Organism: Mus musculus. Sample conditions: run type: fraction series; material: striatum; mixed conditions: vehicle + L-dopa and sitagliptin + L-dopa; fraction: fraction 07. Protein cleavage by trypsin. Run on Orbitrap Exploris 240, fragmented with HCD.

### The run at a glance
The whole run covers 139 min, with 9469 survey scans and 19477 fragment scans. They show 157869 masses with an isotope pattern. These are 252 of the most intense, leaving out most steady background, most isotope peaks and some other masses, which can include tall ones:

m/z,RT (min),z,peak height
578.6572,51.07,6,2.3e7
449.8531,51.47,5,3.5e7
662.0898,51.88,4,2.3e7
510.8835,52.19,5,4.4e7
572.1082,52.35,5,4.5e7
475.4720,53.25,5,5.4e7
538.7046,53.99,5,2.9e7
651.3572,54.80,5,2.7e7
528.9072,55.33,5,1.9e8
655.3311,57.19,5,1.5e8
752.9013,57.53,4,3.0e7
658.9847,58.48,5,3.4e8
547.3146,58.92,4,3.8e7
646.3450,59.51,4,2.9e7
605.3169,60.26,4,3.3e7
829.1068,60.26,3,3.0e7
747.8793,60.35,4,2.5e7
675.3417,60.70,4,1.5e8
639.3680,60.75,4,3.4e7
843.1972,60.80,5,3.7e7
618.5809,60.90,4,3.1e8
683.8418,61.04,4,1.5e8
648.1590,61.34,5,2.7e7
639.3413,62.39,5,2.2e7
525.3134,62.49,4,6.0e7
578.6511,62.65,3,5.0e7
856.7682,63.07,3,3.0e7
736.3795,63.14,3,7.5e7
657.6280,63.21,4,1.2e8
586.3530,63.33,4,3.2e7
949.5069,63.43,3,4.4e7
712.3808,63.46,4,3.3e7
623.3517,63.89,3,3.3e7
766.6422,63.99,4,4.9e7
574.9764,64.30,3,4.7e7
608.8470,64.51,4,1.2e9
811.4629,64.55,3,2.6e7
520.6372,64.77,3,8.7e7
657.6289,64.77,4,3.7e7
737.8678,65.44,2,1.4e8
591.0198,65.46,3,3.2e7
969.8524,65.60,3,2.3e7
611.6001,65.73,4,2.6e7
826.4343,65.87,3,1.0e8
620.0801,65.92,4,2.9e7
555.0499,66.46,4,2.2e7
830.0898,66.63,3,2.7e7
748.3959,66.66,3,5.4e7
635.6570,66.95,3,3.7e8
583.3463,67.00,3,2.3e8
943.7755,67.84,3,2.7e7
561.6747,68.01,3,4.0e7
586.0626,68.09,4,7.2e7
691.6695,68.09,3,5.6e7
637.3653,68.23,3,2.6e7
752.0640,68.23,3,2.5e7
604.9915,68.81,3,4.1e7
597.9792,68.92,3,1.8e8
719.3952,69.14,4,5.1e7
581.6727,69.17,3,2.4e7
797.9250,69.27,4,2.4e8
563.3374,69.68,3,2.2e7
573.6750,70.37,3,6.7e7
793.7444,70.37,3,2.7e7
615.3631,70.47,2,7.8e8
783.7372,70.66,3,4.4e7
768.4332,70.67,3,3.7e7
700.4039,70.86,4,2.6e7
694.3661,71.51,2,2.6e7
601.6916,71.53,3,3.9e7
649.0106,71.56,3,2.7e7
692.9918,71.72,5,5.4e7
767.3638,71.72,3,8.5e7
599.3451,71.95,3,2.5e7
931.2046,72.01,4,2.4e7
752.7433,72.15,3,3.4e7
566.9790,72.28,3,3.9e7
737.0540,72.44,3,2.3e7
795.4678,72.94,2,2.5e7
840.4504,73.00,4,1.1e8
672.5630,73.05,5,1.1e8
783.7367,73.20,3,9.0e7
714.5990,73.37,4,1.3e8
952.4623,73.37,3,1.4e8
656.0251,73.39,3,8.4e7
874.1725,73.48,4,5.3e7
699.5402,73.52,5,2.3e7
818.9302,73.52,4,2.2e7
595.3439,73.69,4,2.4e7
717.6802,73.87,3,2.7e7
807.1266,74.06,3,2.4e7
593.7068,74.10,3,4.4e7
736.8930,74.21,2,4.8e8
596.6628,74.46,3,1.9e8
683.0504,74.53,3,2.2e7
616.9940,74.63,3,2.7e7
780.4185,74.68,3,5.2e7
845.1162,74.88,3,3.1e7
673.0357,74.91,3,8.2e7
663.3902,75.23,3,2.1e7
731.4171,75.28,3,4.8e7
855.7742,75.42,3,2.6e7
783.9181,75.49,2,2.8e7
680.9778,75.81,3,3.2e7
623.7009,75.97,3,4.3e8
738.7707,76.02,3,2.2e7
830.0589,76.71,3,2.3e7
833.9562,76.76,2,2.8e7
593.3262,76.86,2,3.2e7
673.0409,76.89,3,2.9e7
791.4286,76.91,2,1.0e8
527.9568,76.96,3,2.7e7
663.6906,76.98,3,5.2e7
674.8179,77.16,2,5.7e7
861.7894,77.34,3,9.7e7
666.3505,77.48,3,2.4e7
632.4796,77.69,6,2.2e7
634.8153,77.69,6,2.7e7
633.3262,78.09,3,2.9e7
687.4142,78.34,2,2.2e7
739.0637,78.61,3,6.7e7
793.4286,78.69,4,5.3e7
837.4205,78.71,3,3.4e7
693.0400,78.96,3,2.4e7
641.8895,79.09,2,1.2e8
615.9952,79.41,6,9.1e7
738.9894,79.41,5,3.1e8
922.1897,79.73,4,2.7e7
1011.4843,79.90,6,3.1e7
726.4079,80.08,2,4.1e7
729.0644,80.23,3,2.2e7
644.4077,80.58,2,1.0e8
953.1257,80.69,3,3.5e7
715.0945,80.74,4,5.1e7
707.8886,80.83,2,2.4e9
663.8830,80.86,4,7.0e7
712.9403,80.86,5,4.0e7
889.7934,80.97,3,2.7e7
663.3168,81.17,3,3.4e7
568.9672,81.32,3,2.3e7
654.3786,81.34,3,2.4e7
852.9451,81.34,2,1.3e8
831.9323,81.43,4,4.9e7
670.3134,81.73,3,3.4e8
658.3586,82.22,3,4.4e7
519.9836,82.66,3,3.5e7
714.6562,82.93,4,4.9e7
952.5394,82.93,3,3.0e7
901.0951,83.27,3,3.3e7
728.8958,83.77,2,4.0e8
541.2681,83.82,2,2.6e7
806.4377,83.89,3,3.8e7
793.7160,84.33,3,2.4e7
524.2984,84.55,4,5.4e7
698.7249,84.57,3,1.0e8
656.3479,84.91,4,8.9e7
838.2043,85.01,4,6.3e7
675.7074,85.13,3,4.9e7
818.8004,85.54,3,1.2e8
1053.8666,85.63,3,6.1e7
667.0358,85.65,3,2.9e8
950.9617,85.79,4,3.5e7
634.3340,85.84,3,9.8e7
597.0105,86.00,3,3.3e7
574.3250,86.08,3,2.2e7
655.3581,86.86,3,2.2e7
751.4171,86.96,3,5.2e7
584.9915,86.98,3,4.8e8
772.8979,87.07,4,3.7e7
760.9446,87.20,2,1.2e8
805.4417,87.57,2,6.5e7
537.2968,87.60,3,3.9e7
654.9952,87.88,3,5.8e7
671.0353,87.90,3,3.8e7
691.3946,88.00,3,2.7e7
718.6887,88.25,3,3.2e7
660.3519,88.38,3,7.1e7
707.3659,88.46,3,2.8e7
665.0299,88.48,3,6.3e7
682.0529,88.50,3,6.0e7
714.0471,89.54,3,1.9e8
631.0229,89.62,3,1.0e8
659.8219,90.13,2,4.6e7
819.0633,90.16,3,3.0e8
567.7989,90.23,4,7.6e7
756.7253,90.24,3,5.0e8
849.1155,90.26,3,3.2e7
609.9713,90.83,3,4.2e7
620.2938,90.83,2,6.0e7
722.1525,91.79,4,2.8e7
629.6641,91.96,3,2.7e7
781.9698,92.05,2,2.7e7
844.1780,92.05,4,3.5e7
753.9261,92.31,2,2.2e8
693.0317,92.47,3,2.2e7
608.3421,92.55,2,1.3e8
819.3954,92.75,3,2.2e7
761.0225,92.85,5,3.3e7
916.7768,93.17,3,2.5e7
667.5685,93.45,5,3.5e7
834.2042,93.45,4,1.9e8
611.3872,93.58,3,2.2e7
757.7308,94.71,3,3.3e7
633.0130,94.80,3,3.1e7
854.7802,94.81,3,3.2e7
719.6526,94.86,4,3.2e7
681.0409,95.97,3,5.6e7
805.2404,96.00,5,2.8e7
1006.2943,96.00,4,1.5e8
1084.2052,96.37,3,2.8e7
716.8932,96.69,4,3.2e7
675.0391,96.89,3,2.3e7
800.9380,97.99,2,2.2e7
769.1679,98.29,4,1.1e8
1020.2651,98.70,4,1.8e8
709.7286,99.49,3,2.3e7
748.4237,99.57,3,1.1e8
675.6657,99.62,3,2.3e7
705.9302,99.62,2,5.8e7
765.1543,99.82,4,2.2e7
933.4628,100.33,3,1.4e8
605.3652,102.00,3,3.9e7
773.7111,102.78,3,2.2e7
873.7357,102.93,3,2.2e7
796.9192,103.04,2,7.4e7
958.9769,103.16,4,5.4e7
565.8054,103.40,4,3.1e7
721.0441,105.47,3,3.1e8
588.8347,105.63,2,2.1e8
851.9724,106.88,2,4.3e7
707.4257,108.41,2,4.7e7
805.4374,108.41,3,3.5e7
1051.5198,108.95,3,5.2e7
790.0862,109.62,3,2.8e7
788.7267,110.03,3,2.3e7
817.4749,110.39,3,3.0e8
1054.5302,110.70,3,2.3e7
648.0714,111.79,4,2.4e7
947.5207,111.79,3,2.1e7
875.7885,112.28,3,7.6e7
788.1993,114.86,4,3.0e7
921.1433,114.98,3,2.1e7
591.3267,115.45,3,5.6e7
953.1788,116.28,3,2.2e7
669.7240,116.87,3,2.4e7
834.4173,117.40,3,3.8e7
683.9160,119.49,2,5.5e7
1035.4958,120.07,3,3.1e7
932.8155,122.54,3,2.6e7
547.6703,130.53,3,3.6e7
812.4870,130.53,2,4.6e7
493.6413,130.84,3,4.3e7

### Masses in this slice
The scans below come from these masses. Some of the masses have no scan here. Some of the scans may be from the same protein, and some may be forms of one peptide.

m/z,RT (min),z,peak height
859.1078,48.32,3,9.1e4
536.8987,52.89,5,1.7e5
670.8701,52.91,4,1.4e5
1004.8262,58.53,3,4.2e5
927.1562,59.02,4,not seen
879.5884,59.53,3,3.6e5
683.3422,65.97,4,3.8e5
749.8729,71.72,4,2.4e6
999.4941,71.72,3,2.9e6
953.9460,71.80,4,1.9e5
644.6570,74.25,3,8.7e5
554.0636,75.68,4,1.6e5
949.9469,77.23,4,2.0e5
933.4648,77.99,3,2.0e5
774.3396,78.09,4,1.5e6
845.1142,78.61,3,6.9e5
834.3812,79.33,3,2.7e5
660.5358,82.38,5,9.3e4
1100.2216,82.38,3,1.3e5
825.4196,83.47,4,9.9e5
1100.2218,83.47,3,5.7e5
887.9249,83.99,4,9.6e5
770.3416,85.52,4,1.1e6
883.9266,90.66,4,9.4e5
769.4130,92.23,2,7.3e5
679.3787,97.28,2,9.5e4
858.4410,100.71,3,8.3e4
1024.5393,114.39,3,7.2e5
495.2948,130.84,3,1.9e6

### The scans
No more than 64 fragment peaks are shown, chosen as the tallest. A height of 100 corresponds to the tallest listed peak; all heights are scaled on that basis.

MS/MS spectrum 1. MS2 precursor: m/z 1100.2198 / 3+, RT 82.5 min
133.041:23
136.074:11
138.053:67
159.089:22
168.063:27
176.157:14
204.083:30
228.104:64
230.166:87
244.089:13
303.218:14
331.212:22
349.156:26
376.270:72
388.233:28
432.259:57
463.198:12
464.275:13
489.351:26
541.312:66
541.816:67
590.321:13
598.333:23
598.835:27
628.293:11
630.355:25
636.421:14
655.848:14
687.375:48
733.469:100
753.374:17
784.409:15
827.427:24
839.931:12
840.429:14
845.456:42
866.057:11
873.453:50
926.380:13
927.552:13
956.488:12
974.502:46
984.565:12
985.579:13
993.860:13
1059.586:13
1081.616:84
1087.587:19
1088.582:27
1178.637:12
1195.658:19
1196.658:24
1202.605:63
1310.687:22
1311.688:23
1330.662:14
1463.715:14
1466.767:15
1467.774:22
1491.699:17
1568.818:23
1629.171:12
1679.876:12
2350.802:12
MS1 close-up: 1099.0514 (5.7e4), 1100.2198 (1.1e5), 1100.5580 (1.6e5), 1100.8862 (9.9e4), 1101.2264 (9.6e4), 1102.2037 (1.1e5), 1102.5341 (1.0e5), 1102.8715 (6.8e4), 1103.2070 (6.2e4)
Best hit: (tmt)-TTPTGWTLDQC(cam)IQTGVDNPGH(cam)PFIK(tmt), fairly high
Peak annotations: y4 = 733.469; cleaved tag = 230.166; y7 = 1081.616; y1 = 376.270; y7++ M+1 = 541.816; y7++ = 541.312; b9 = 1202.605; b2 = 432.259; b6 = 873.453; b5 = 687.375; b7 = 974.502; a6 = 845.456; y8++ M+1 = 598.835; y2 = 489.351; int(PGH(cam)) = 349.156; b4 = 630.355; y8 M+1 = 1196.658; Imm-C(cam) = 133.041; y8++ = 598.333; y9 M+1 = 1311.688; y11 M+1 = 1467.774; y9 = 1310.687; b1 = 331.212; Imm-W = 159.089; y8 = 1195.658; b8 = 1087.587; y11 = 1466.767; y12++ = 784.409; y3 = 636.421; y9++ = 655.848; y13-NH3++ M+1 = 840.429; a1 = 303.218; b10 = 1330.662; a8 = 1059.586; y5++ = 464.275; y5 = 927.552; int(DQ) = 244.089; y6 = 984.565; int(NPGH(cam)) = 463.198; y13-NH3++ = 839.931; b7-H2O = 956.488; y8-NH3 = 1178.637

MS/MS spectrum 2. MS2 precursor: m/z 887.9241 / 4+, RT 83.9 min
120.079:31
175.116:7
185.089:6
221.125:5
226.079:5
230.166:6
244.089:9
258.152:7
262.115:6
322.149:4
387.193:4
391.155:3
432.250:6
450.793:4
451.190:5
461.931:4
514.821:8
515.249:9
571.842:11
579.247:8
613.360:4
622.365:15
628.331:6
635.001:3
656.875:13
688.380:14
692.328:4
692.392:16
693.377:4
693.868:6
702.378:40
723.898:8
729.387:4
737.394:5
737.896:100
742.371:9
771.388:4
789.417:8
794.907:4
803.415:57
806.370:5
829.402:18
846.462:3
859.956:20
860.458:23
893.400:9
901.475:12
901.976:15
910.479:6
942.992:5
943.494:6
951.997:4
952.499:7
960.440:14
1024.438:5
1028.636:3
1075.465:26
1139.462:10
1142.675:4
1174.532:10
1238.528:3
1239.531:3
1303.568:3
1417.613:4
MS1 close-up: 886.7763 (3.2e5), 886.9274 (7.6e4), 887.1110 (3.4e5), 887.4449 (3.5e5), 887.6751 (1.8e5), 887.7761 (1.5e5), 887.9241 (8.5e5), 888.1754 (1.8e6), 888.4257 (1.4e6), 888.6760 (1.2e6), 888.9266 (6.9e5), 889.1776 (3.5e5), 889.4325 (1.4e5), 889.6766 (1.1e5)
Best hit: (tmt)-LK(tmt)EAQNTC(cam)AMLTTFNEVDMSNIQEM(ox)R, high
Peak annotations: b9++ = 737.896; b10++ = 803.415; b8++ = 702.378; Imm-F = 120.079; y9-CH4SO = 1075.465; b11++ M+1 = 860.458; b11++ = 859.956; y7-CH4SO = 829.402; b7++ = 622.365; b12-H2O++ M+1 = 901.976; y8-CH4SO = 960.440; b12-H2O++ = 901.475; b6++ = 571.842; y10-CH4SO = 1174.532; y9 = 1139.462; int(NE) = 244.089; y7 = 893.400; y4-CH4SO = 515.249; y6-CH4SO = 742.371; y4 = 579.247; b5++ = 514.821; b13-H2O++ M+1 = 952.499; y1 = 175.116; y2-CH4SO = 258.152; b12++ = 910.479; y5-CH4SO = 628.331; cleaved tag = 230.166; int(FN) = 262.115; b8-NH3++ = 693.868; int(NE-H2O) = 226.079; y8 = 1024.438; y3 = 451.190; y6 = 806.370; b13-H2O++ = 951.997; b8-H2O++ = 693.377; b9-NH3++ = 729.387; y3-CH4SO = 387.193; b4++ = 450.793; y2 = 322.149; b10-NH3++ = 794.907; y12-CH4SO = 1417.613; b7-H2O++ = 613.360; b6 = 1142.675; y5 = 692.328; y11-CH4SO = 1303.568; int(FNE) = 391.155; y10 M+1 = 1239.531; y10 = 1238.528; b5 = 1028.636

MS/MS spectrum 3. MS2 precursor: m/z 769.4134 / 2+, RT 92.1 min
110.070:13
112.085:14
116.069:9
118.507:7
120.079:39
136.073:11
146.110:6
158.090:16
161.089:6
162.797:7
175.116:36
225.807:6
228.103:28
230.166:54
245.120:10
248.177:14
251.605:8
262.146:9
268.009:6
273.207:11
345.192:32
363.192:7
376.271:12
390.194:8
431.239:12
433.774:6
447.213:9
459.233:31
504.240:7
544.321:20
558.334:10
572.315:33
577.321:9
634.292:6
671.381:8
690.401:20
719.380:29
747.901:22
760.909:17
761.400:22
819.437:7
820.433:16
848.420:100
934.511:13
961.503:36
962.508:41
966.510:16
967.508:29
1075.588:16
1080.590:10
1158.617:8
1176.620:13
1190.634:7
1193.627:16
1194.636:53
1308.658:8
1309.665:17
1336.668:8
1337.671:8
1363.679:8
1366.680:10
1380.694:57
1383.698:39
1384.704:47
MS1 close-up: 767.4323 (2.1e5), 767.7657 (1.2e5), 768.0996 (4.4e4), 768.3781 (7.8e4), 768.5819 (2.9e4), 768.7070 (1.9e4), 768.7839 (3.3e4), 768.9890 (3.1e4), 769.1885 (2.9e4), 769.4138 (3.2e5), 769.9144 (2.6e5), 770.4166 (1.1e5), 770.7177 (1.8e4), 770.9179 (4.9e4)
Best hit: (tmt)-DNLFEIITTSR, high
Peak annotations: b5 = 848.420; cleaved tag = 230.166; b6 M+1 = 962.508; Imm-F = 120.079; b6 = 961.503; y1 = 175.116; b3 = 572.315; b1 = 345.192; b2 = 459.233; b4 = 719.380; y6 = 690.401; a3 = 544.321; y1-NH3 = 158.090; y8 = 966.510; y10 = 1193.627; Imm-R-NH3 = 112.085; a2 = 431.239; y2-NH3 = 245.120; y2 = 262.146; y5 = 577.321; y4-NH3 = 447.213; int(LFE) = 390.194; y7 = 819.437; int(NLFE) = 504.240; y3 = 363.192

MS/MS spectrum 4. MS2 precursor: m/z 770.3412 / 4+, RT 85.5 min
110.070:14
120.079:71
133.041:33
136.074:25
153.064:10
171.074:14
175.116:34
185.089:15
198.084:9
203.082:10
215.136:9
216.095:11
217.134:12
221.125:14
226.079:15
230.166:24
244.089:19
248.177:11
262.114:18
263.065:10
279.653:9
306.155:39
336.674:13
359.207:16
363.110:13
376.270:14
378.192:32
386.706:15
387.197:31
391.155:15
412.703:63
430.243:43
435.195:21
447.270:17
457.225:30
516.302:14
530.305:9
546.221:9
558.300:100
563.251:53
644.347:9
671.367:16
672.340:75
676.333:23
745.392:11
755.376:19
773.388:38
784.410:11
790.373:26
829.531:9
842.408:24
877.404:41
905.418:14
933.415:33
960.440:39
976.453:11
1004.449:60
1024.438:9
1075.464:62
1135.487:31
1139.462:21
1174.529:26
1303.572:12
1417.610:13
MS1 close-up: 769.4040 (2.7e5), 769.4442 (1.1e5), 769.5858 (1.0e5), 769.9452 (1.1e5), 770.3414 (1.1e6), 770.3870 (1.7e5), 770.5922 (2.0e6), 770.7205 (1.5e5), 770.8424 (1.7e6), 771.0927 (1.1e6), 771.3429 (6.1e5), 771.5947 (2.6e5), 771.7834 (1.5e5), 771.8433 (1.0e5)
Relative to scan 2, this peptide measures about 470.33 Da lighter. The peaks in common include scan 2's y1, y8 and y9. Shifted by that mass: that scan's b5 to 558.300 (b3 here), b6 to 672.340 (b4 here).
Best hit: (tmt)-EAQNTC(cam)AMLTTFNEVDM(ox)SNIQEMR, high
Peak annotations: b3 = 558.300; b4 = 672.340; Imm-F = 120.079; y9-CH4SO = 1075.464; b7 = 1004.449; y4 = 563.251; b2 = 430.243; y7 = 877.404; y2 = 306.155; y8-CH4SO = 960.440; b5 = 773.388; y1 = 175.116; b6 = 933.415; Imm-C(cam) = 133.041; b8 = 1135.487; y10-CH4SO = 1174.529; y6 = 790.373; cleaved tag = 230.166; y5 = 676.333; y3 = 435.195; y9 = 1139.462; b5-H2O = 755.376; int(NE) = 244.089; int(FN) = 262.114; b1 = 359.207; int(FNE) = 391.155; int(NE-H2O) = 226.079; a6 = 905.418; int(C(cam)AM) = 363.110; y12-CH4SO = 1417.610; y11-CH4SO = 1303.572; a5 = 745.392; a7 = 976.453; int(NT) = 216.095; int(DM(ox)) = 263.065; int(AM) = 203.082; y8 = 1024.438; int(LT) = 215.136; y4-NH3 = 546.221; a3 = 530.305; a4 = 644.347; int(NT-H2O) = 198.084

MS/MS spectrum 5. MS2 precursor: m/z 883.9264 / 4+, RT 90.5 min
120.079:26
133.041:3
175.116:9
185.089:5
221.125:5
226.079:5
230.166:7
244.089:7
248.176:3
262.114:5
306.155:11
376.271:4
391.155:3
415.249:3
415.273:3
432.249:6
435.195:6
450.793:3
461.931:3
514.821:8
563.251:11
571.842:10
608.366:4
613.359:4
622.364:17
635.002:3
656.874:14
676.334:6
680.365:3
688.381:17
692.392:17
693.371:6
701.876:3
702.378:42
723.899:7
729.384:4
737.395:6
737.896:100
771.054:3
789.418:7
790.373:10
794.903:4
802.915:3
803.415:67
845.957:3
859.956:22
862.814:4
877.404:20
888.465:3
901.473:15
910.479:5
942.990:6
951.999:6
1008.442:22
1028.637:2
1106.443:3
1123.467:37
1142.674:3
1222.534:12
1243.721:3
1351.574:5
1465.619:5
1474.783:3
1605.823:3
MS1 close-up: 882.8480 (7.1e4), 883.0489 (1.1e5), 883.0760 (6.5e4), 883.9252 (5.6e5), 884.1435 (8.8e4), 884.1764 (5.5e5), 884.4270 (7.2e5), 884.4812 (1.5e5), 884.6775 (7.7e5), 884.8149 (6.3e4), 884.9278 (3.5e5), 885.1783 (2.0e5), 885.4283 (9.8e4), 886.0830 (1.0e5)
Relative to scan 2, this peptide measures about 15.99 Da lighter. Shared peaks include scan 2's b6++, b7++, b8++, b9++, b10++, b11++, b12++ and y1. Moved by the same mass: that scan's y2 to 306.155, y3 to 435.195, y4 to 563.251, y5 to 676.334, y6 to 790.373.
Best hit: (tmt)-LK(tmt)EAQNTC(cam)AMLTTFNEVDMSNIQEMR, high
Peak annotations: b9++ = 737.896; b10++ = 803.415; b8++ = 702.378; y9 = 1123.467; Imm-F = 120.079; b11++ = 859.956; y8 = 1008.442; y7 = 877.404; b7++ = 622.364; b12-H2O++ = 901.473; y10 = 1222.534; y4 = 563.251; y2 = 306.155; b6++ = 571.842; y6 = 790.373; y1 = 175.116; b5++ = 514.821; cleaved tag = 230.166; int(NE) = 244.089; y3 = 435.195; y5 = 676.334; b13-H2O++ = 951.999; b8-H2O++ = 693.371; y12 = 1465.619; b12++ = 910.479; y11 = 1351.574; int(FN) = 262.114; int(NE-H2O) = 226.079; b10-NH3++ = 794.903; b9-NH3++ = 729.384; b7-H2O++ = 613.359; b3++ = 415.273; b4++ = 450.793; y9-NH3 = 1106.443; b6 = 1142.674; b9 = 1474.783; int(FNE) = 391.155; Imm-C(cam) = 133.041; b7 = 1243.721; b10 = 1605.823; b5 = 1028.637

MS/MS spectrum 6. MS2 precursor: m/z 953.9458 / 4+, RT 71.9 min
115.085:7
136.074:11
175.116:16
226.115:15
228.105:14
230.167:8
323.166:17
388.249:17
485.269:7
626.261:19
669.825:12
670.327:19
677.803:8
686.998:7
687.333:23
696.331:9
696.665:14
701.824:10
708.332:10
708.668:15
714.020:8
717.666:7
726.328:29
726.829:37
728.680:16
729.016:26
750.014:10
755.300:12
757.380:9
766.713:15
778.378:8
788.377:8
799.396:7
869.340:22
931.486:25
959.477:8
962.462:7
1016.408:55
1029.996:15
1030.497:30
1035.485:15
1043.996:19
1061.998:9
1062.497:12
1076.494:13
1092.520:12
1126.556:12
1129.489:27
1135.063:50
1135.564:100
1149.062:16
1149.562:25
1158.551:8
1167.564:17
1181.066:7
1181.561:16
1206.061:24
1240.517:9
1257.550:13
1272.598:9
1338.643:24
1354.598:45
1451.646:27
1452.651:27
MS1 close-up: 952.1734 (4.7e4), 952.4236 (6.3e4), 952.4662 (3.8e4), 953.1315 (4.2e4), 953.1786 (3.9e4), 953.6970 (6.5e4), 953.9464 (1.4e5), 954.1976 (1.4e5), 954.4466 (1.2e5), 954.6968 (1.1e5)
Best hit: (tmt)-WM(ox)RENVPEDSRPSTGYPLPPQIFNEC(cam)QYR at M+1, fairly high; or (tmt)-W(ox)MRENVPEDSRPSTGYPLPPQIFNEC(cam)QYR at M+1, very low
The fragments leave the site open.
Peak annotations (top candidate): y7 = 1016.408; y10 = 1354.598; y11++ M+1 = 726.829; y11++ = 726.328; y11 M+1 = 1452.651; y8 = 1129.489; y11 = 1451.646; b9-CH4SO = 1338.643; y6 = 869.340; y4 = 626.261; a1 = 388.249; int(PPQ) = 323.166; b18++ M+1 = 1181.561; y1 = 175.116; y17++ = 1035.485; y9 = 1257.550; y5 = 755.300; Imm-Y = 136.074; b17+++ = 750.014; b9++ = 701.824; y9-NH3 = 1240.517; y10++ = 677.803; cleaved tag = 230.167; b16+++ = 717.666; b5 = 962.462; b18++ = 1181.066

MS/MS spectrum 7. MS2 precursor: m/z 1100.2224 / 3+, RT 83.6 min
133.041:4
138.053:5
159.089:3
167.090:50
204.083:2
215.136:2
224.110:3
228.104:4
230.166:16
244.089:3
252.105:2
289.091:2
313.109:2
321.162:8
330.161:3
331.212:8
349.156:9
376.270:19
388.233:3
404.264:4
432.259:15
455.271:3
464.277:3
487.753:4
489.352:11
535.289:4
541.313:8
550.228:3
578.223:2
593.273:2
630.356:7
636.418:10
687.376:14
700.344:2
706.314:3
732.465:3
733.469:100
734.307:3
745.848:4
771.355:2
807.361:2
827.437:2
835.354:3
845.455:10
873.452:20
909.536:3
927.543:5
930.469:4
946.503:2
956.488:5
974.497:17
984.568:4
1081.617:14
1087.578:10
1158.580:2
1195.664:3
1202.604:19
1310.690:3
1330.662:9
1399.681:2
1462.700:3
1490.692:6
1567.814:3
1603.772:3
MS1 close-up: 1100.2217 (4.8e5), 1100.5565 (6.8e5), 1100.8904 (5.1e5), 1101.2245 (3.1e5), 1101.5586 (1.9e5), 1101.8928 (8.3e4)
The same precursor as scan 1. Shared peaks include that scan's y4, y5, y5++, y6, y7, y7++, y8 and y9.
Best hit: (tmt)-TTPTGWTLDQC(cam)IQTGVDNPGH(cam)PFIK(tmt), fairly high
Peak annotations: y4 = 733.469; b6 = 873.452; y1 = 376.270; b9 = 1202.604; b7 = 974.497; cleaved tag = 230.166; b2 = 432.259; y7 = 1081.617; b5 = 687.376; y2 = 489.352; b8 = 1087.578; a6 = 845.455; y3 = 636.418; int(PGH(cam)) = 349.156; b10 = 1330.662; y7++ = 541.313; b1 = 331.212; b4 = 630.356; b11 = 1490.692; b7-H2O = 956.488; y5 = 927.543; Imm-C(cam) = 133.041; y6 = 984.568; a2 = 404.264; y8 = 1195.664; int(DQ) = 244.089; y9 = 1310.690; int(TLD) = 330.161; Imm-W = 159.089; y5++ = 464.277; y12 = 1567.814; int(GH(cam)-CO) = 224.110; a11 = 1462.700; b12 = 1603.772; int(GH(cam)) = 252.105; int(TL) = 215.136; int(QC(cam)) = 289.091; int(PGH(cam)PF) = 593.273; a7 = 946.503

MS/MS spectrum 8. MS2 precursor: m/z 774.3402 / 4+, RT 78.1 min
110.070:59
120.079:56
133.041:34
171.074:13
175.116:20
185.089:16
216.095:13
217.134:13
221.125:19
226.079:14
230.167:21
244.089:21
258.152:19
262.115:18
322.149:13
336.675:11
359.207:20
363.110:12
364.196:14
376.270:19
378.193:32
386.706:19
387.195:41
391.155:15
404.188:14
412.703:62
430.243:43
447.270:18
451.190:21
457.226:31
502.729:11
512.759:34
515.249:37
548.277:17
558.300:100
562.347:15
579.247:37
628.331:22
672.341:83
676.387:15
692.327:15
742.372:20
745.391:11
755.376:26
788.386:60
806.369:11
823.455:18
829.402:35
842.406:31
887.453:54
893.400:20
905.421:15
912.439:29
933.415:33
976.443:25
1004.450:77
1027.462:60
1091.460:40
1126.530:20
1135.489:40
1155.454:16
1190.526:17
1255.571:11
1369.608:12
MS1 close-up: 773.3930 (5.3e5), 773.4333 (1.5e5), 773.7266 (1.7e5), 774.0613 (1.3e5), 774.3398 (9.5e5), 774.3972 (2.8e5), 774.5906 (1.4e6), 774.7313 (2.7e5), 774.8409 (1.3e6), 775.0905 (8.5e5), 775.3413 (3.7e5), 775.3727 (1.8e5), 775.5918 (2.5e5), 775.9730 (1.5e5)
Relative to scan 4, the neutral mass is about 16.00 Da heavier. Recurring here: that scan's b1, b2, b3, b4, b6, b7, b8 and y1. Shifted by that mass: scan 4's y2 to 322.149, y3 to 451.190, y4 to 579.247, y5 to 692.327, y6 to 806.369.
Best hit: (tmt)-EAQNTC(cam)AMLTTFNEVDM(ox)SNIQEM(ox)R, high
Peak annotations: b3 = 558.300; b4 = 672.341; b7 = 1004.450; Imm-F = 120.079; b2 = 430.243; y3-CH4SO = 387.195; b8 = 1135.489; y9-CH4SO = 1091.460; y4 = 579.247; y4-CH4SO = 515.249; y7-CH4SO = 829.402; Imm-C(cam) = 133.041; b6 = 933.415; b5-H2O = 755.376; y5-CH4SO = 628.331; y3 = 451.190; cleaved tag = 230.167; y6-CH4SO = 742.372; y1 = 175.116; b1 = 359.207; y7 = 893.400; y2-CH4SO = 258.152; y10-CH4SO = 1190.526; y9 = 1155.454; a6 = 905.421; y5 = 692.327; int(FNE) = 391.155; y2 = 322.149; int(C(cam)AM) = 363.110; y6 = 806.369

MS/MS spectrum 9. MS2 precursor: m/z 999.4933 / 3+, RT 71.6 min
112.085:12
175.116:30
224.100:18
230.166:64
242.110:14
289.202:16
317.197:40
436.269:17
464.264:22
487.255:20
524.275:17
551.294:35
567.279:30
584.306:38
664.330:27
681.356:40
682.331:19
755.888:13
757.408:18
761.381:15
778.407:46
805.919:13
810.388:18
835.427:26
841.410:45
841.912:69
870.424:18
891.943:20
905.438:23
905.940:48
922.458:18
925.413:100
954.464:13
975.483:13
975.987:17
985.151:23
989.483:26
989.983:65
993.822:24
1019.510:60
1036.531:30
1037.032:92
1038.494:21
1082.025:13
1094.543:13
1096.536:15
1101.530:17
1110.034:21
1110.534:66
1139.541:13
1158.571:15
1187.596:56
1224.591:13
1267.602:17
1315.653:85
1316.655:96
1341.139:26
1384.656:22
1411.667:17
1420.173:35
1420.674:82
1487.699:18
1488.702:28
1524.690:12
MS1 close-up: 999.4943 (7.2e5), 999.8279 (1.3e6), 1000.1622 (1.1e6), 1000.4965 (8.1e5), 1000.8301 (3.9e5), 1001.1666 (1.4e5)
Best hit: (tmt)-SFSMQDLTTIRGDGAPAPSGPPPPGTGR, high
Peak annotations: b6 = 925.413; y15 M+1 = 1316.655; y15 = 1315.653; b13++ M+1 = 841.912; cleaved tag = 230.166; y11 = 1019.510; y13 = 1187.596; b15++ M+1 = 905.940; y8 = 778.407; b13++ = 841.410; y7 = 681.356; b1 = 317.197; y6 = 584.306; b3 = 551.294; y22++ = 1036.531; y6-NH3 = 567.279; y1 = 175.116; y17 M+1 = 1488.702; y9 = 835.427; b17++ = 989.483; p-NH3+++ = 993.822; b15++ = 905.438; b2 = 464.264; b20++ = 1110.034; b7 = 1038.494; y5 = 487.255; b4 = 682.331; y19-NH3++ = 870.424; y17 = 1487.699; y10 = 922.458; int(PSG-H2O) = 224.100; b5 = 810.388; b20-NH3++ = 1101.530; b27++ = 1411.667; a2 = 436.269; a1 = 289.202; y8-NH3 = 761.381; int(PSG) = 242.110; b8 = 1139.541; Imm-R-NH3 = 112.085

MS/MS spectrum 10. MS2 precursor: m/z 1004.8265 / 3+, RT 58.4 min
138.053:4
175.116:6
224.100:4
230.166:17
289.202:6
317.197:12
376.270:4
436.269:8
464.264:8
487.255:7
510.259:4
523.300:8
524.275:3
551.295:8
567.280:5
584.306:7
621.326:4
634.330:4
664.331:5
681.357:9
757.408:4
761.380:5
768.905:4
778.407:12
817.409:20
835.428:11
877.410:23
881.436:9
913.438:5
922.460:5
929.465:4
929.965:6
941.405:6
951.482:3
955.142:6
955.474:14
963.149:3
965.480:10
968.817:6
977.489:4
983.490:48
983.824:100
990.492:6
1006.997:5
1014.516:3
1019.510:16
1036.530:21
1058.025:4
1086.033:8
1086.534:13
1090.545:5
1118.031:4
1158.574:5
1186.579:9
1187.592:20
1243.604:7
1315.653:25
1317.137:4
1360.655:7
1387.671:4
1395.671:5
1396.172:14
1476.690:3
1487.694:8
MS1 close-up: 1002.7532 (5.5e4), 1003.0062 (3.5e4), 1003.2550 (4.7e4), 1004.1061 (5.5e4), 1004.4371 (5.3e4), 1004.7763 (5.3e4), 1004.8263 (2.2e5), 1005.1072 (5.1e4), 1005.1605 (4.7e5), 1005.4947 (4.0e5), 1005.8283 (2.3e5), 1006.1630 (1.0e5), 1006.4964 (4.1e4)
Compared with scan 9, this peptide measures about 16.00 Da heavier. Shared peaks include scan 9's y8, y9, y10, y11, y13, y15, y17 and y22++. Moved by the same mass, divided by the ion's charge: scan 9's b6 to 941.405, b15++ to 913.438, b20++ to 1118.031.
Best hit: (tmt)-SFSM(ox)QDLTTIRGDGAPAPSGPPPPGTGR, high
Peak annotations: p-CH4SO+++ M+1 = 983.824; p-CH4SO+++ = 983.490; y15 = 1315.653; b6-CH4SO = 877.410; y22++ = 1036.530; y13 = 1187.592; cleaved tag = 230.166; y11 = 1019.510; y8 = 778.407; b1 = 317.197; y9 = 835.428; y7 = 681.357; b2 = 464.264; a2 = 436.269; b3 = 551.295; y17 = 1487.694; a3 = 523.300; y5 = 487.255; y6 = 584.306; y1 = 175.116; y20++ M+1 = 929.965; a1 = 289.202; b7-CH4SO = 990.492; b6 = 941.405; y6-NH3 = 567.280; y7-NH3 = 664.331; y8-NH3 = 761.380; y10 = 922.460; b15++ = 913.438; y12 = 1090.545; y11++ = 510.259; b20++ = 1118.031; y20++ = 929.465; b4-CH4SO = 634.330

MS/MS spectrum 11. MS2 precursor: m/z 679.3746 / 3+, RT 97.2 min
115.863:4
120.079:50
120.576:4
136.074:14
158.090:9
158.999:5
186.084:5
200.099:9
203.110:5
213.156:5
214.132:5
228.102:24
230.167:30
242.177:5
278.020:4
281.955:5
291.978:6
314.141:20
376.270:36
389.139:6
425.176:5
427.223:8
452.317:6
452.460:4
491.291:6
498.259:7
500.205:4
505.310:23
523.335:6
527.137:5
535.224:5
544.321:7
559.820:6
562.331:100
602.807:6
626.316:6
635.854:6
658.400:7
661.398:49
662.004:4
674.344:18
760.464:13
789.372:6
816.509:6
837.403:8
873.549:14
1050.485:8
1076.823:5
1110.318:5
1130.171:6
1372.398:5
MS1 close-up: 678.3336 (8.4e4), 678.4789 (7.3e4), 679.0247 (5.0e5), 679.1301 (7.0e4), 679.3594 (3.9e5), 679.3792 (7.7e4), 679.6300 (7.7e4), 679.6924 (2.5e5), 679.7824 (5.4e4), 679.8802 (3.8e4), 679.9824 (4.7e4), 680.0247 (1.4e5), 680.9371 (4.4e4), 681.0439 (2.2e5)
Best hit: no peptide assigned

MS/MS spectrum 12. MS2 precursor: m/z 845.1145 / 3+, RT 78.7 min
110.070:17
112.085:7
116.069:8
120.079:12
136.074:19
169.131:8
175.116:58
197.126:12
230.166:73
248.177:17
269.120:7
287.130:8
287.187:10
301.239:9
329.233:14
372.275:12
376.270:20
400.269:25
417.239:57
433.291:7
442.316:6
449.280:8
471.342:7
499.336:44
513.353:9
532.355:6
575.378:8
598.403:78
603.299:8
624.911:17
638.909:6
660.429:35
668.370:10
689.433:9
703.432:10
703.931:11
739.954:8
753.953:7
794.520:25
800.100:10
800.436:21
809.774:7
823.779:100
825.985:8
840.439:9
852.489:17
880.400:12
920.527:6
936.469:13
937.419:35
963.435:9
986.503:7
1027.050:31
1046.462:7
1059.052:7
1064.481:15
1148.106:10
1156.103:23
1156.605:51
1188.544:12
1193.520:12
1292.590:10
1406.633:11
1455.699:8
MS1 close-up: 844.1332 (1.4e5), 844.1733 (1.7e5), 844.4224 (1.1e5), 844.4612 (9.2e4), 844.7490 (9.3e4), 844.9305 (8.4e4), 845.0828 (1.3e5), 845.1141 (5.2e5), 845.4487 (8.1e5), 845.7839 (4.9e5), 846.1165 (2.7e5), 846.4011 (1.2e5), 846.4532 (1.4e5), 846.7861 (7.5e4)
Best hit: (tmt)-GLVVPVIRNVETM(ox)NYADIER, high
Peak annotations: p-CH4SO+++ = 823.779; b4 = 598.403; cleaved tag = 230.166; y1 = 175.116; y3 = 417.239; b3 = 499.336; b2 = 400.269; b6 = 794.520; Imm-Y = 136.074; y9-CH4SO = 1064.481; y10-CH4SO = 1193.520; y7 = 880.400; a2 = 372.275; y12-CH4SO = 1406.633; b11++ M+1 = 703.931; y11-CH4SO = 1292.590; b1 = 287.187; b11++ = 703.432; y8-CH4SO = 963.435; y5 = 603.299; y2-NH3 = 287.130; b17++ = 1059.052; a3 = 471.342; Imm-R-NH3 = 112.085; b12++ = 753.953; b10++ = 638.909; b8++ = 532.355

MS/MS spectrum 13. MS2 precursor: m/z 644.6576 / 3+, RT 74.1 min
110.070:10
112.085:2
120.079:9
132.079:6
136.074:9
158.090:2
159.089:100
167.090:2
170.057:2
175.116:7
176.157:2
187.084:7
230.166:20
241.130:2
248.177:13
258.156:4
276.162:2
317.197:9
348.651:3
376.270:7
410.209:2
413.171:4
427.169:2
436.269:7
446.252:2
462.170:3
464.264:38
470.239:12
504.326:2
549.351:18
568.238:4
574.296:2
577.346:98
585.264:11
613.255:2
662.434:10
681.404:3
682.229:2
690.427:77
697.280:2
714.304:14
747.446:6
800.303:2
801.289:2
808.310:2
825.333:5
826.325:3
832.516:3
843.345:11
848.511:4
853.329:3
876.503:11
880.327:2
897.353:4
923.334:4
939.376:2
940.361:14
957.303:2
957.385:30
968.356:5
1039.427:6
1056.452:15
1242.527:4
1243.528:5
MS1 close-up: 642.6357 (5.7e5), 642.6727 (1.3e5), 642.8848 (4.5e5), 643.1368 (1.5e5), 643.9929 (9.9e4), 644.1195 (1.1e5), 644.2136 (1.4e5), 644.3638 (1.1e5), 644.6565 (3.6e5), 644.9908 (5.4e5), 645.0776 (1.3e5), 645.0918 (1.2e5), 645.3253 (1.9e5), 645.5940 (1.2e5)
Best hit: (tmt)-SFLIWVNEEDH(cam)TR, fairly high
Peak annotations: Imm-W = 159.089; b3 = 577.346; b4 = 690.427; b2 = 464.264; y7 = 957.385; cleaved tag = 230.166; a3 = 549.351; y8 = 1056.452; y7-NH3 = 940.361; y5 = 714.304; y3 = 470.239; y4 = 585.264; b5 = 876.503; y6 = 843.345; a4 = 662.434; Imm-H = 110.070; Imm-F = 120.079; b1 = 317.197; a2 = 436.269; y1 = 175.116; y8-NH3 = 1039.427; y6-H2O = 825.333; y9 M+1 = 1243.528; a5 = 848.511; y6-H2O++ = 413.171; y9 = 1242.527; y4-NH3 = 568.238; y6-NH3 = 826.325; y5-H2O++ = 348.651; y5-NH3 = 697.280; y9-NH3++ = 613.255; y7-H2O = 939.376; b2-H2O = 446.252; y2 = 276.162; Imm-R-NH3 = 112.085; y1-NH3 = 158.090

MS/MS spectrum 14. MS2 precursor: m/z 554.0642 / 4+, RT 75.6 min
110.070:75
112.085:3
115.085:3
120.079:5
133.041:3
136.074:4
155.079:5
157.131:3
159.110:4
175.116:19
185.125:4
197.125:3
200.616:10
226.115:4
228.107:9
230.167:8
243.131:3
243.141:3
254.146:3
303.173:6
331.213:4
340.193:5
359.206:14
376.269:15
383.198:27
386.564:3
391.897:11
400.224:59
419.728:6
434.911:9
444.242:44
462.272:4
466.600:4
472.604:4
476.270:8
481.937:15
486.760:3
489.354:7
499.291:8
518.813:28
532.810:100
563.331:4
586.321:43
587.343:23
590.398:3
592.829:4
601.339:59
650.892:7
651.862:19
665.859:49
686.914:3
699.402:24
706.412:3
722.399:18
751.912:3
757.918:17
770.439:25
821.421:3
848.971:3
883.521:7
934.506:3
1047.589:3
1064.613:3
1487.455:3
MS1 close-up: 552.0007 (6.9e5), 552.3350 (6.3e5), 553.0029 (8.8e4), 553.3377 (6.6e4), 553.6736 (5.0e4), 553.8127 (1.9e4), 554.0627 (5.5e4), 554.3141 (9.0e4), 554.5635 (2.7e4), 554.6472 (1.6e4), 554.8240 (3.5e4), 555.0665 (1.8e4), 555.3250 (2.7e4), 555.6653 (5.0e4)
Best hit: (tmt)-EPPRELLHELALSVPGAR, high
Peak annotations: b7++ = 532.810; Imm-H = 110.070; y4 = 400.224; b8++ = 601.339; b9++ = 665.859; b9+++ = 444.242; y6 = 586.321; y4-NH3 = 383.198; y8 = 770.439; y7 = 699.402; y1 = 175.116; b10++ = 722.399; b11++ = 757.918; b10+++ = 481.937; b1 = 359.206; y4++ = 200.616; b6++ = 476.270; cleaved tag = 230.167; y5 = 499.291; y9 = 883.521; b5++ = 419.728; y3 = 303.173; int(PG) = 155.079; int(PGA) = 226.115; a1 = 331.213; int(LA) = 185.125; b8-NH3++ = 592.829; int(VP) = 197.125; b13-H2O++ = 848.971; int(LA-CO) = 157.131; int(PPRELL) = 706.412; b6-NH3 = 934.506; int(VPG) = 254.146; b5-NH3 = 821.421; b7-NH3 = 1047.589; int(EL) = 243.131; b7 = 1064.613; Imm-R-NH3 = 112.085

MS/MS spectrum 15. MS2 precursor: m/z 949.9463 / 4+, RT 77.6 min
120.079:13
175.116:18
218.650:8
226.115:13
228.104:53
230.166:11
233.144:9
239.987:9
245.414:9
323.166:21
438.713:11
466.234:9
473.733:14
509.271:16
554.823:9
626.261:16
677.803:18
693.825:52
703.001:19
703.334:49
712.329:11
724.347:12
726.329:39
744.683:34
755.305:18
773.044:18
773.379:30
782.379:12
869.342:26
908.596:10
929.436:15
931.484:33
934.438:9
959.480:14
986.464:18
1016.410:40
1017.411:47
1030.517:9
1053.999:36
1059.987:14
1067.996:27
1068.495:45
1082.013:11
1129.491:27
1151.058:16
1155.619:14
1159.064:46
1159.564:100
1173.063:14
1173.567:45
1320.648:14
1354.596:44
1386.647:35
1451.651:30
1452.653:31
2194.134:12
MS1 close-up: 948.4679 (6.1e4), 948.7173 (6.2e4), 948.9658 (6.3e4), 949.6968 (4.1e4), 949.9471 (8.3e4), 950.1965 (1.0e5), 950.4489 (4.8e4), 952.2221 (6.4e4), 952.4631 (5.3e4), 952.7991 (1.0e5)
Best hit: (tmt)-WMRENVPEDSRPSTGYPLPPQIFNEC(cam)QYR at M+1, high
Peak annotations: b9++ = 693.825; y7 M+1 = 1017.411; b16++ M+1 = 1068.495; b18++ M+1 = 1173.567; y10 = 1354.596; y7 = 1016.410; y11++ = 726.329; b9 = 1386.647; b17+++ = 744.683; y11 M+1 = 1452.653; y11 = 1451.651; b16++ = 1067.996; y8 = 1129.491; y6 = 869.342; int(PPQ) = 323.166; y10++ = 677.803; b15++ = 986.464; y5 = 755.305; y1 = 175.116; y4 = 626.261; b5-NH3 = 929.436; b5++ = 473.733; b18++ = 1173.063; Imm-F = 120.079; b18+++ = 782.379; b16+++ = 712.329; cleaved tag = 230.166; y3 = 466.234

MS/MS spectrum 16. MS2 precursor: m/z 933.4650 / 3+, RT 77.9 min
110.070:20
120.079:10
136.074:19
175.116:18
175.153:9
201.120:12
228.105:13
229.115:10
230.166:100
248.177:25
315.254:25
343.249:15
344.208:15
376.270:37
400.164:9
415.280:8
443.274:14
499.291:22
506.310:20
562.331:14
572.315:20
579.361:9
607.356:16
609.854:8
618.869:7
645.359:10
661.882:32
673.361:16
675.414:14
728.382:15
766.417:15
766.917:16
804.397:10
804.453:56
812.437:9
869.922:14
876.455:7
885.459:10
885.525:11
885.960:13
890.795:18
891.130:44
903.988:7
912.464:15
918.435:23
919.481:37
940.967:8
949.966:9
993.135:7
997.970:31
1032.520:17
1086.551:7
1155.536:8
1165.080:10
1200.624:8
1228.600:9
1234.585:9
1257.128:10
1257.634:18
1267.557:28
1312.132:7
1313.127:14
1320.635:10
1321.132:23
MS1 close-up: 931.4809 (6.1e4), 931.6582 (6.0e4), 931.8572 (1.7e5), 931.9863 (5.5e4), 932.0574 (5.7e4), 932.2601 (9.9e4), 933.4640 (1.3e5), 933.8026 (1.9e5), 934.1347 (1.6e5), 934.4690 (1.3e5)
Best hit: (tmt)-NVETMNYADIERTIN(deam)ELGEK(tmt), high
Peak annotations: cleaved tag = 230.166; y5 = 804.453; y6 = 919.481; y1 = 376.270; b15++ = 997.970; b9 = 1267.557; b6 = 918.435; b3 = 572.315; Imm-Y = 136.074; y11++ M+1 = 766.917; b4 = 673.361; b1 = 344.208; y11++ = 766.417; y3 = 562.331; y4 = 675.414; b2 = 443.274; b5 = 804.397; y9++ = 645.359; a2 = 415.280

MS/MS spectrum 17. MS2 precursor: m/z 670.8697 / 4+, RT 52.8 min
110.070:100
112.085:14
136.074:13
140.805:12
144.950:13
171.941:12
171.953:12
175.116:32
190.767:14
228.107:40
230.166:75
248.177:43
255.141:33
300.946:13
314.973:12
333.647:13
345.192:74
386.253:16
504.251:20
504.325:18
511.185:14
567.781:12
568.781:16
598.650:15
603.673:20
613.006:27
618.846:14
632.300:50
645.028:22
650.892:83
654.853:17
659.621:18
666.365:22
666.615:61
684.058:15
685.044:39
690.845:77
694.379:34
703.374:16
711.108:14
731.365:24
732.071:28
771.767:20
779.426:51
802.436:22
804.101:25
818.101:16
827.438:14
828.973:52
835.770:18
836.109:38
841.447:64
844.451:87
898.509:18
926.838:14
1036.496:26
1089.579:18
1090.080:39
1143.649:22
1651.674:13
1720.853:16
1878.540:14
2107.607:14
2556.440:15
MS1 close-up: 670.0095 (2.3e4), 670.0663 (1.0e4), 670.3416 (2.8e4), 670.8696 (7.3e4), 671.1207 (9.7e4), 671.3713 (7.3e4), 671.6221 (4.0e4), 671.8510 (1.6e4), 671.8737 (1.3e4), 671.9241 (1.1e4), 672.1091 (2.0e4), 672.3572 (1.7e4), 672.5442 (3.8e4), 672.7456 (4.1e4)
Best hit: (tmt)-N(deam)GTEVHRAGLDVK(tmt)PFITNPR, fairly high
Peak annotations: Imm-H = 110.070; y7 = 844.451; y9++ = 650.892; b11++ = 690.845; cleaved tag = 230.166; b1 = 345.192; p-NH3++++ = 666.615; y13++ = 828.973; y19+++ = 779.426; b4 = 632.300; b15+++ = 694.379; y2-NH3 = 255.141; y1 = 175.116; b16+++ = 732.071; b13+++ = 613.006; b5 = 731.365; p-H2O++++ = 666.365; b7-NH3++ = 504.251; y14-NH3++ = 898.509; a5 = 703.374; Imm-R-NH3 = 112.085; b9-H2O++ = 567.781

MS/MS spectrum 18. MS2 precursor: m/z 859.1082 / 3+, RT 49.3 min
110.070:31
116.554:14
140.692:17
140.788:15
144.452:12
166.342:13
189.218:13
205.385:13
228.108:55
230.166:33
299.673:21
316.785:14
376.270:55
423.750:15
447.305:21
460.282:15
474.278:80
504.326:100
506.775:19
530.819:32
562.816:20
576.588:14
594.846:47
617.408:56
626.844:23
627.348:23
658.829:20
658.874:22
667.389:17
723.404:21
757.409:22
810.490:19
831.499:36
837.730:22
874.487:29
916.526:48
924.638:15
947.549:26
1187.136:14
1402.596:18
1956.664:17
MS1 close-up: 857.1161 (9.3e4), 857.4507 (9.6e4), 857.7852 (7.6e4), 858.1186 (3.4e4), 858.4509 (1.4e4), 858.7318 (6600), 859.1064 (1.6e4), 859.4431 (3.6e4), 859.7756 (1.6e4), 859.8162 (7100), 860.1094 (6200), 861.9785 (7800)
Best hit: unidentified

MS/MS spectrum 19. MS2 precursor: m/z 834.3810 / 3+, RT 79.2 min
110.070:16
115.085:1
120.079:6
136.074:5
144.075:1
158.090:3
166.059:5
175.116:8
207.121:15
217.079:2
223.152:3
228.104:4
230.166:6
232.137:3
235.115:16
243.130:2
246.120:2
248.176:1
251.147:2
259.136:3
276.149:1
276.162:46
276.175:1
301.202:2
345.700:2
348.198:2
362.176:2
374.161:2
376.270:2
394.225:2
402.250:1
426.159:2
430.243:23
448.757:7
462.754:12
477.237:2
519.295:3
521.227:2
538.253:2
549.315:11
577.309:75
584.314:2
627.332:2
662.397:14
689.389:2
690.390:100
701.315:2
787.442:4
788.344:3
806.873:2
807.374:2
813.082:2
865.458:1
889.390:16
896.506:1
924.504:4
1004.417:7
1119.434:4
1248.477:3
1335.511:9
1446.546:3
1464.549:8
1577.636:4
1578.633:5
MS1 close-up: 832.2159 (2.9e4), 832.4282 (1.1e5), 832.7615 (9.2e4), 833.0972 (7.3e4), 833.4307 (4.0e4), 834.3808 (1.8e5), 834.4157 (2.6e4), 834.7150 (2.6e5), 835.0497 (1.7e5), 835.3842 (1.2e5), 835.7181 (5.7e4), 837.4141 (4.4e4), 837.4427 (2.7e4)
Best hit: (tmt)-AEFIPHLESEDDTSYFDTR, high
Peak annotations: b4 = 690.390; b3 = 577.309; y2 = 276.162; b2 = 430.243; int(PH) = 235.115; y7 = 889.390; Imm-H = 110.070; int(PH-CO) = 207.121; a4 = 662.397; b6++ = 462.754; a3 = 549.315; y11 = 1335.511; y12 = 1464.549; y1 = 175.116; y8 = 1004.417; cleaved tag = 230.166; Imm-F = 120.079; Imm-Y = 136.074; y13 M+1 = 1578.633; b6 = 924.504; y9 = 1119.434; b5 = 787.442; y13 = 1577.636; y2-NH3 = 259.136; y12-H2O = 1446.546; y10 = 1248.477; b7++ = 519.295; y6 = 788.344; int(HL-CO) = 223.152; y1-NH3 = 158.090; b1 = 301.202; y4 = 538.253; int(HL) = 251.147; int(IPH) = 348.198; int(LE) = 243.130; y5 = 701.315; int(YFD) = 426.159; b12++ M+1 = 807.374; int(ES) = 217.079; y3-NH3 = 374.161; b9++ = 627.332; y4-NH3 = 521.227; b12++ = 806.873; int(PHLE) = 477.237; a2 = 402.250; a6 = 896.506

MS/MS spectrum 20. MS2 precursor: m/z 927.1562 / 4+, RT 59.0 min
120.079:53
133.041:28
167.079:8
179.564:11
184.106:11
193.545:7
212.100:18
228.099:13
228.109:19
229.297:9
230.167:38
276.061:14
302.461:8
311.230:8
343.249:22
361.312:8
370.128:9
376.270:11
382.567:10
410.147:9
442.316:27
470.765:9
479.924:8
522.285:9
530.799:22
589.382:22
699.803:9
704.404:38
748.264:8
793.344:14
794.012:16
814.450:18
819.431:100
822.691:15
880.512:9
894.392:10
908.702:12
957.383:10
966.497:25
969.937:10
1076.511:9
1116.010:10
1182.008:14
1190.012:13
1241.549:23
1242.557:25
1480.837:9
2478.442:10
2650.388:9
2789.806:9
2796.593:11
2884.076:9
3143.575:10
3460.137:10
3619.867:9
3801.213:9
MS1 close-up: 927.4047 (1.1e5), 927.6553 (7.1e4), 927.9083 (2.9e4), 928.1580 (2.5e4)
Best hit: (tmt)-LVFDDFC(cam)DSPNAC(cam)NNNSSEDDRRENEK(tmt), fairly high
Peak annotations: b5 = 819.431; Imm-F = 120.079; cleaved tag = 230.167; b4 = 704.404; Imm-C(cam) = 133.041; b2 = 442.316; b6 = 966.497; b8 M+1 = 1242.557; b8 = 1241.549; b1 = 343.249; y6++ = 530.799; b3 = 589.382; int(PN) = 212.100; int(C(cam)D) = 276.061; y18+++ = 793.344; int(PN-CO) = 184.106; y1 = 376.270; y6-NH3++ = 522.285

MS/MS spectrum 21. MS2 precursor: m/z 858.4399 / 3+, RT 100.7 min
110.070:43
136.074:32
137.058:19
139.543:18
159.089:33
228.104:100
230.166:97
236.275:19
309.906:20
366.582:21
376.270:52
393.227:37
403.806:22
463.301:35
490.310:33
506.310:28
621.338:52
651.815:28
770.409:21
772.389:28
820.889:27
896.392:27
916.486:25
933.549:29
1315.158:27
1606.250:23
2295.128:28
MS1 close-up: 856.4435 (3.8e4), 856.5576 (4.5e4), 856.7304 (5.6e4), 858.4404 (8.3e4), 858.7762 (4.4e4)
Best hit: (tmt)-YIDC(cam)DLNRVFDLENLSK(tmt) at M+1, low; or (tmt)-YIDC(cam)DLNRVFDLEN(deam)LSK(tmt), very low
The extra dalton could be deamidation or an isotope peak.
Peak annotations (top candidate): cleaved tag = 230.166; b3 = 621.338; y1 = 376.270; b1 = 393.227; y2 = 463.301; Imm-Y = 136.074; b2 = 506.310; b11++ = 820.889; b5 = 896.392

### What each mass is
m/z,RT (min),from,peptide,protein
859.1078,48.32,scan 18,unknown,-
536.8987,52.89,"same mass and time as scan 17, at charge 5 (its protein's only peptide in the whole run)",(tmt)-N(deam)GTEVHRAGLDVK(tmt)PFITNPR,Aspa (rests on one peptide)
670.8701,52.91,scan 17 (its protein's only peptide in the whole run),(tmt)-N(deam)GTEVHRAGLDVK(tmt)PFITNPR,Aspa (rests on one peptide)
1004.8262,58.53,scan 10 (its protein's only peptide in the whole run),(tmt)-SFSM(ox)QDLTTIRGDGAPAPSGPPPPGTGR,Reep1 (rests on one peptide)
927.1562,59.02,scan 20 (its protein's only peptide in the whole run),(tmt)-LVFDDFC(cam)DSPNAC(cam)NNNSSEDDRRENEK(tmt),Obi1 (rests on one peptide)
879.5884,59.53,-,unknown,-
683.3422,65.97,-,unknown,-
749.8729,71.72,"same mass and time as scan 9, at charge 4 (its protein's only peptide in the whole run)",(tmt)-SFSMQDLTTIRGDGAPAPSGPPPPGTGR,Reep1 (rests on one peptide)
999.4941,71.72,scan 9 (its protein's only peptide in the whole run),(tmt)-SFSMQDLTTIRGDGAPAPSGPPPPGTGR,Reep1 (rests on one peptide)
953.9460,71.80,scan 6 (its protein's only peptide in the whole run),(tmt)-WM(ox)RENVPEDSRPSTGYPLPPQIFNEC(cam)QYR at M+1 (site uncertain),Sh3bgrl (rests on one peptide)
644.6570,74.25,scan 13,(tmt)-SFLIWVNEEDH(cam)TR,Ckmt1
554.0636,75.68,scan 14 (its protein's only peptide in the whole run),(tmt)-EPPRELLHELALSVPGAR,Vstm2b (rests on one peptide)
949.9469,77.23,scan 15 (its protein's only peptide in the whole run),(tmt)-WMRENVPEDSRPSTGYPLPPQIFNEC(cam)QYR at M+1,Sh3bgrl (rests on one peptide)
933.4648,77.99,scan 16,(tmt)-NVETMNYADIERTIN(deam)ELGEK(tmt),Dlst
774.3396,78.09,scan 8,(tmt)-EAQNTC(cam)AMLTTFNEVDM(ox)SNIQEM(ox)R,Dlst
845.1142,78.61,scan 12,(tmt)-GLVVPVIRNVETM(ox)NYADIER,Dlst
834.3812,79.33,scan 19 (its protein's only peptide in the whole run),(tmt)-AEFIPHLESEDDTSYFDTR,Mast1 (rests on one peptide)
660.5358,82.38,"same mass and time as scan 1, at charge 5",(tmt)-TTPTGWTLDQC(cam)IQTGVDNPGH(cam)PFIK(tmt),Ckmt1
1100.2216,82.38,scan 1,(tmt)-TTPTGWTLDQC(cam)IQTGVDNPGH(cam)PFIK(tmt),Ckmt1
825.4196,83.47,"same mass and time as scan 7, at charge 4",(tmt)-TTPTGWTLDQC(cam)IQTGVDNPGH(cam)PFIK(tmt),Ckmt1
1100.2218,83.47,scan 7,(tmt)-TTPTGWTLDQC(cam)IQTGVDNPGH(cam)PFIK(tmt),Ckmt1
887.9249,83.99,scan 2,(tmt)-LK(tmt)EAQNTC(cam)AMLTTFNEVDMSNIQEM(ox)R,Dlst
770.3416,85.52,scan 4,(tmt)-EAQNTC(cam)AMLTTFNEVDM(ox)SNIQEMR,Dlst
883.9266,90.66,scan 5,(tmt)-LK(tmt)EAQNTC(cam)AMLTTFNEVDMSNIQEMR,Dlst
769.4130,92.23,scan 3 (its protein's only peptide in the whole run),(tmt)-DNLFEIITTSR,Plekha2 (rests on one peptide)
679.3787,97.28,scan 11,unknown,-
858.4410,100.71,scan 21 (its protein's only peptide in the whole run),(tmt)-YIDC(cam)DLNRVFDLENLSK(tmt) at M+1 (uncertain),Aspa (rests on one peptide)
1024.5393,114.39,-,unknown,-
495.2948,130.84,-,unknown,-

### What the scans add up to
- Scans 1, 7 and 13: 2 peptides of Creatine kinase U-type, mitochondrial (Ckmt1, P30275). These scans cover residues 80-104 and 258-270 of its 418 residues.
- Scans 2, 4, 5, 8, 12 and 16: 4 peptides of Dihydrolipoyllysine-residue succinyltransferase component of 2-oxoglutarate dehydrogenase complex, mitochondrial (Dlst, Q9D2G2). These scans cover residues 239-264 and 327-354 of its 454 residues.
- Scans 17 and 21: 2 peptides of Aspartoacylase (Aspa, Q8R3P0). These scans cover residues 36-55 and 63-79 of its 312 residues.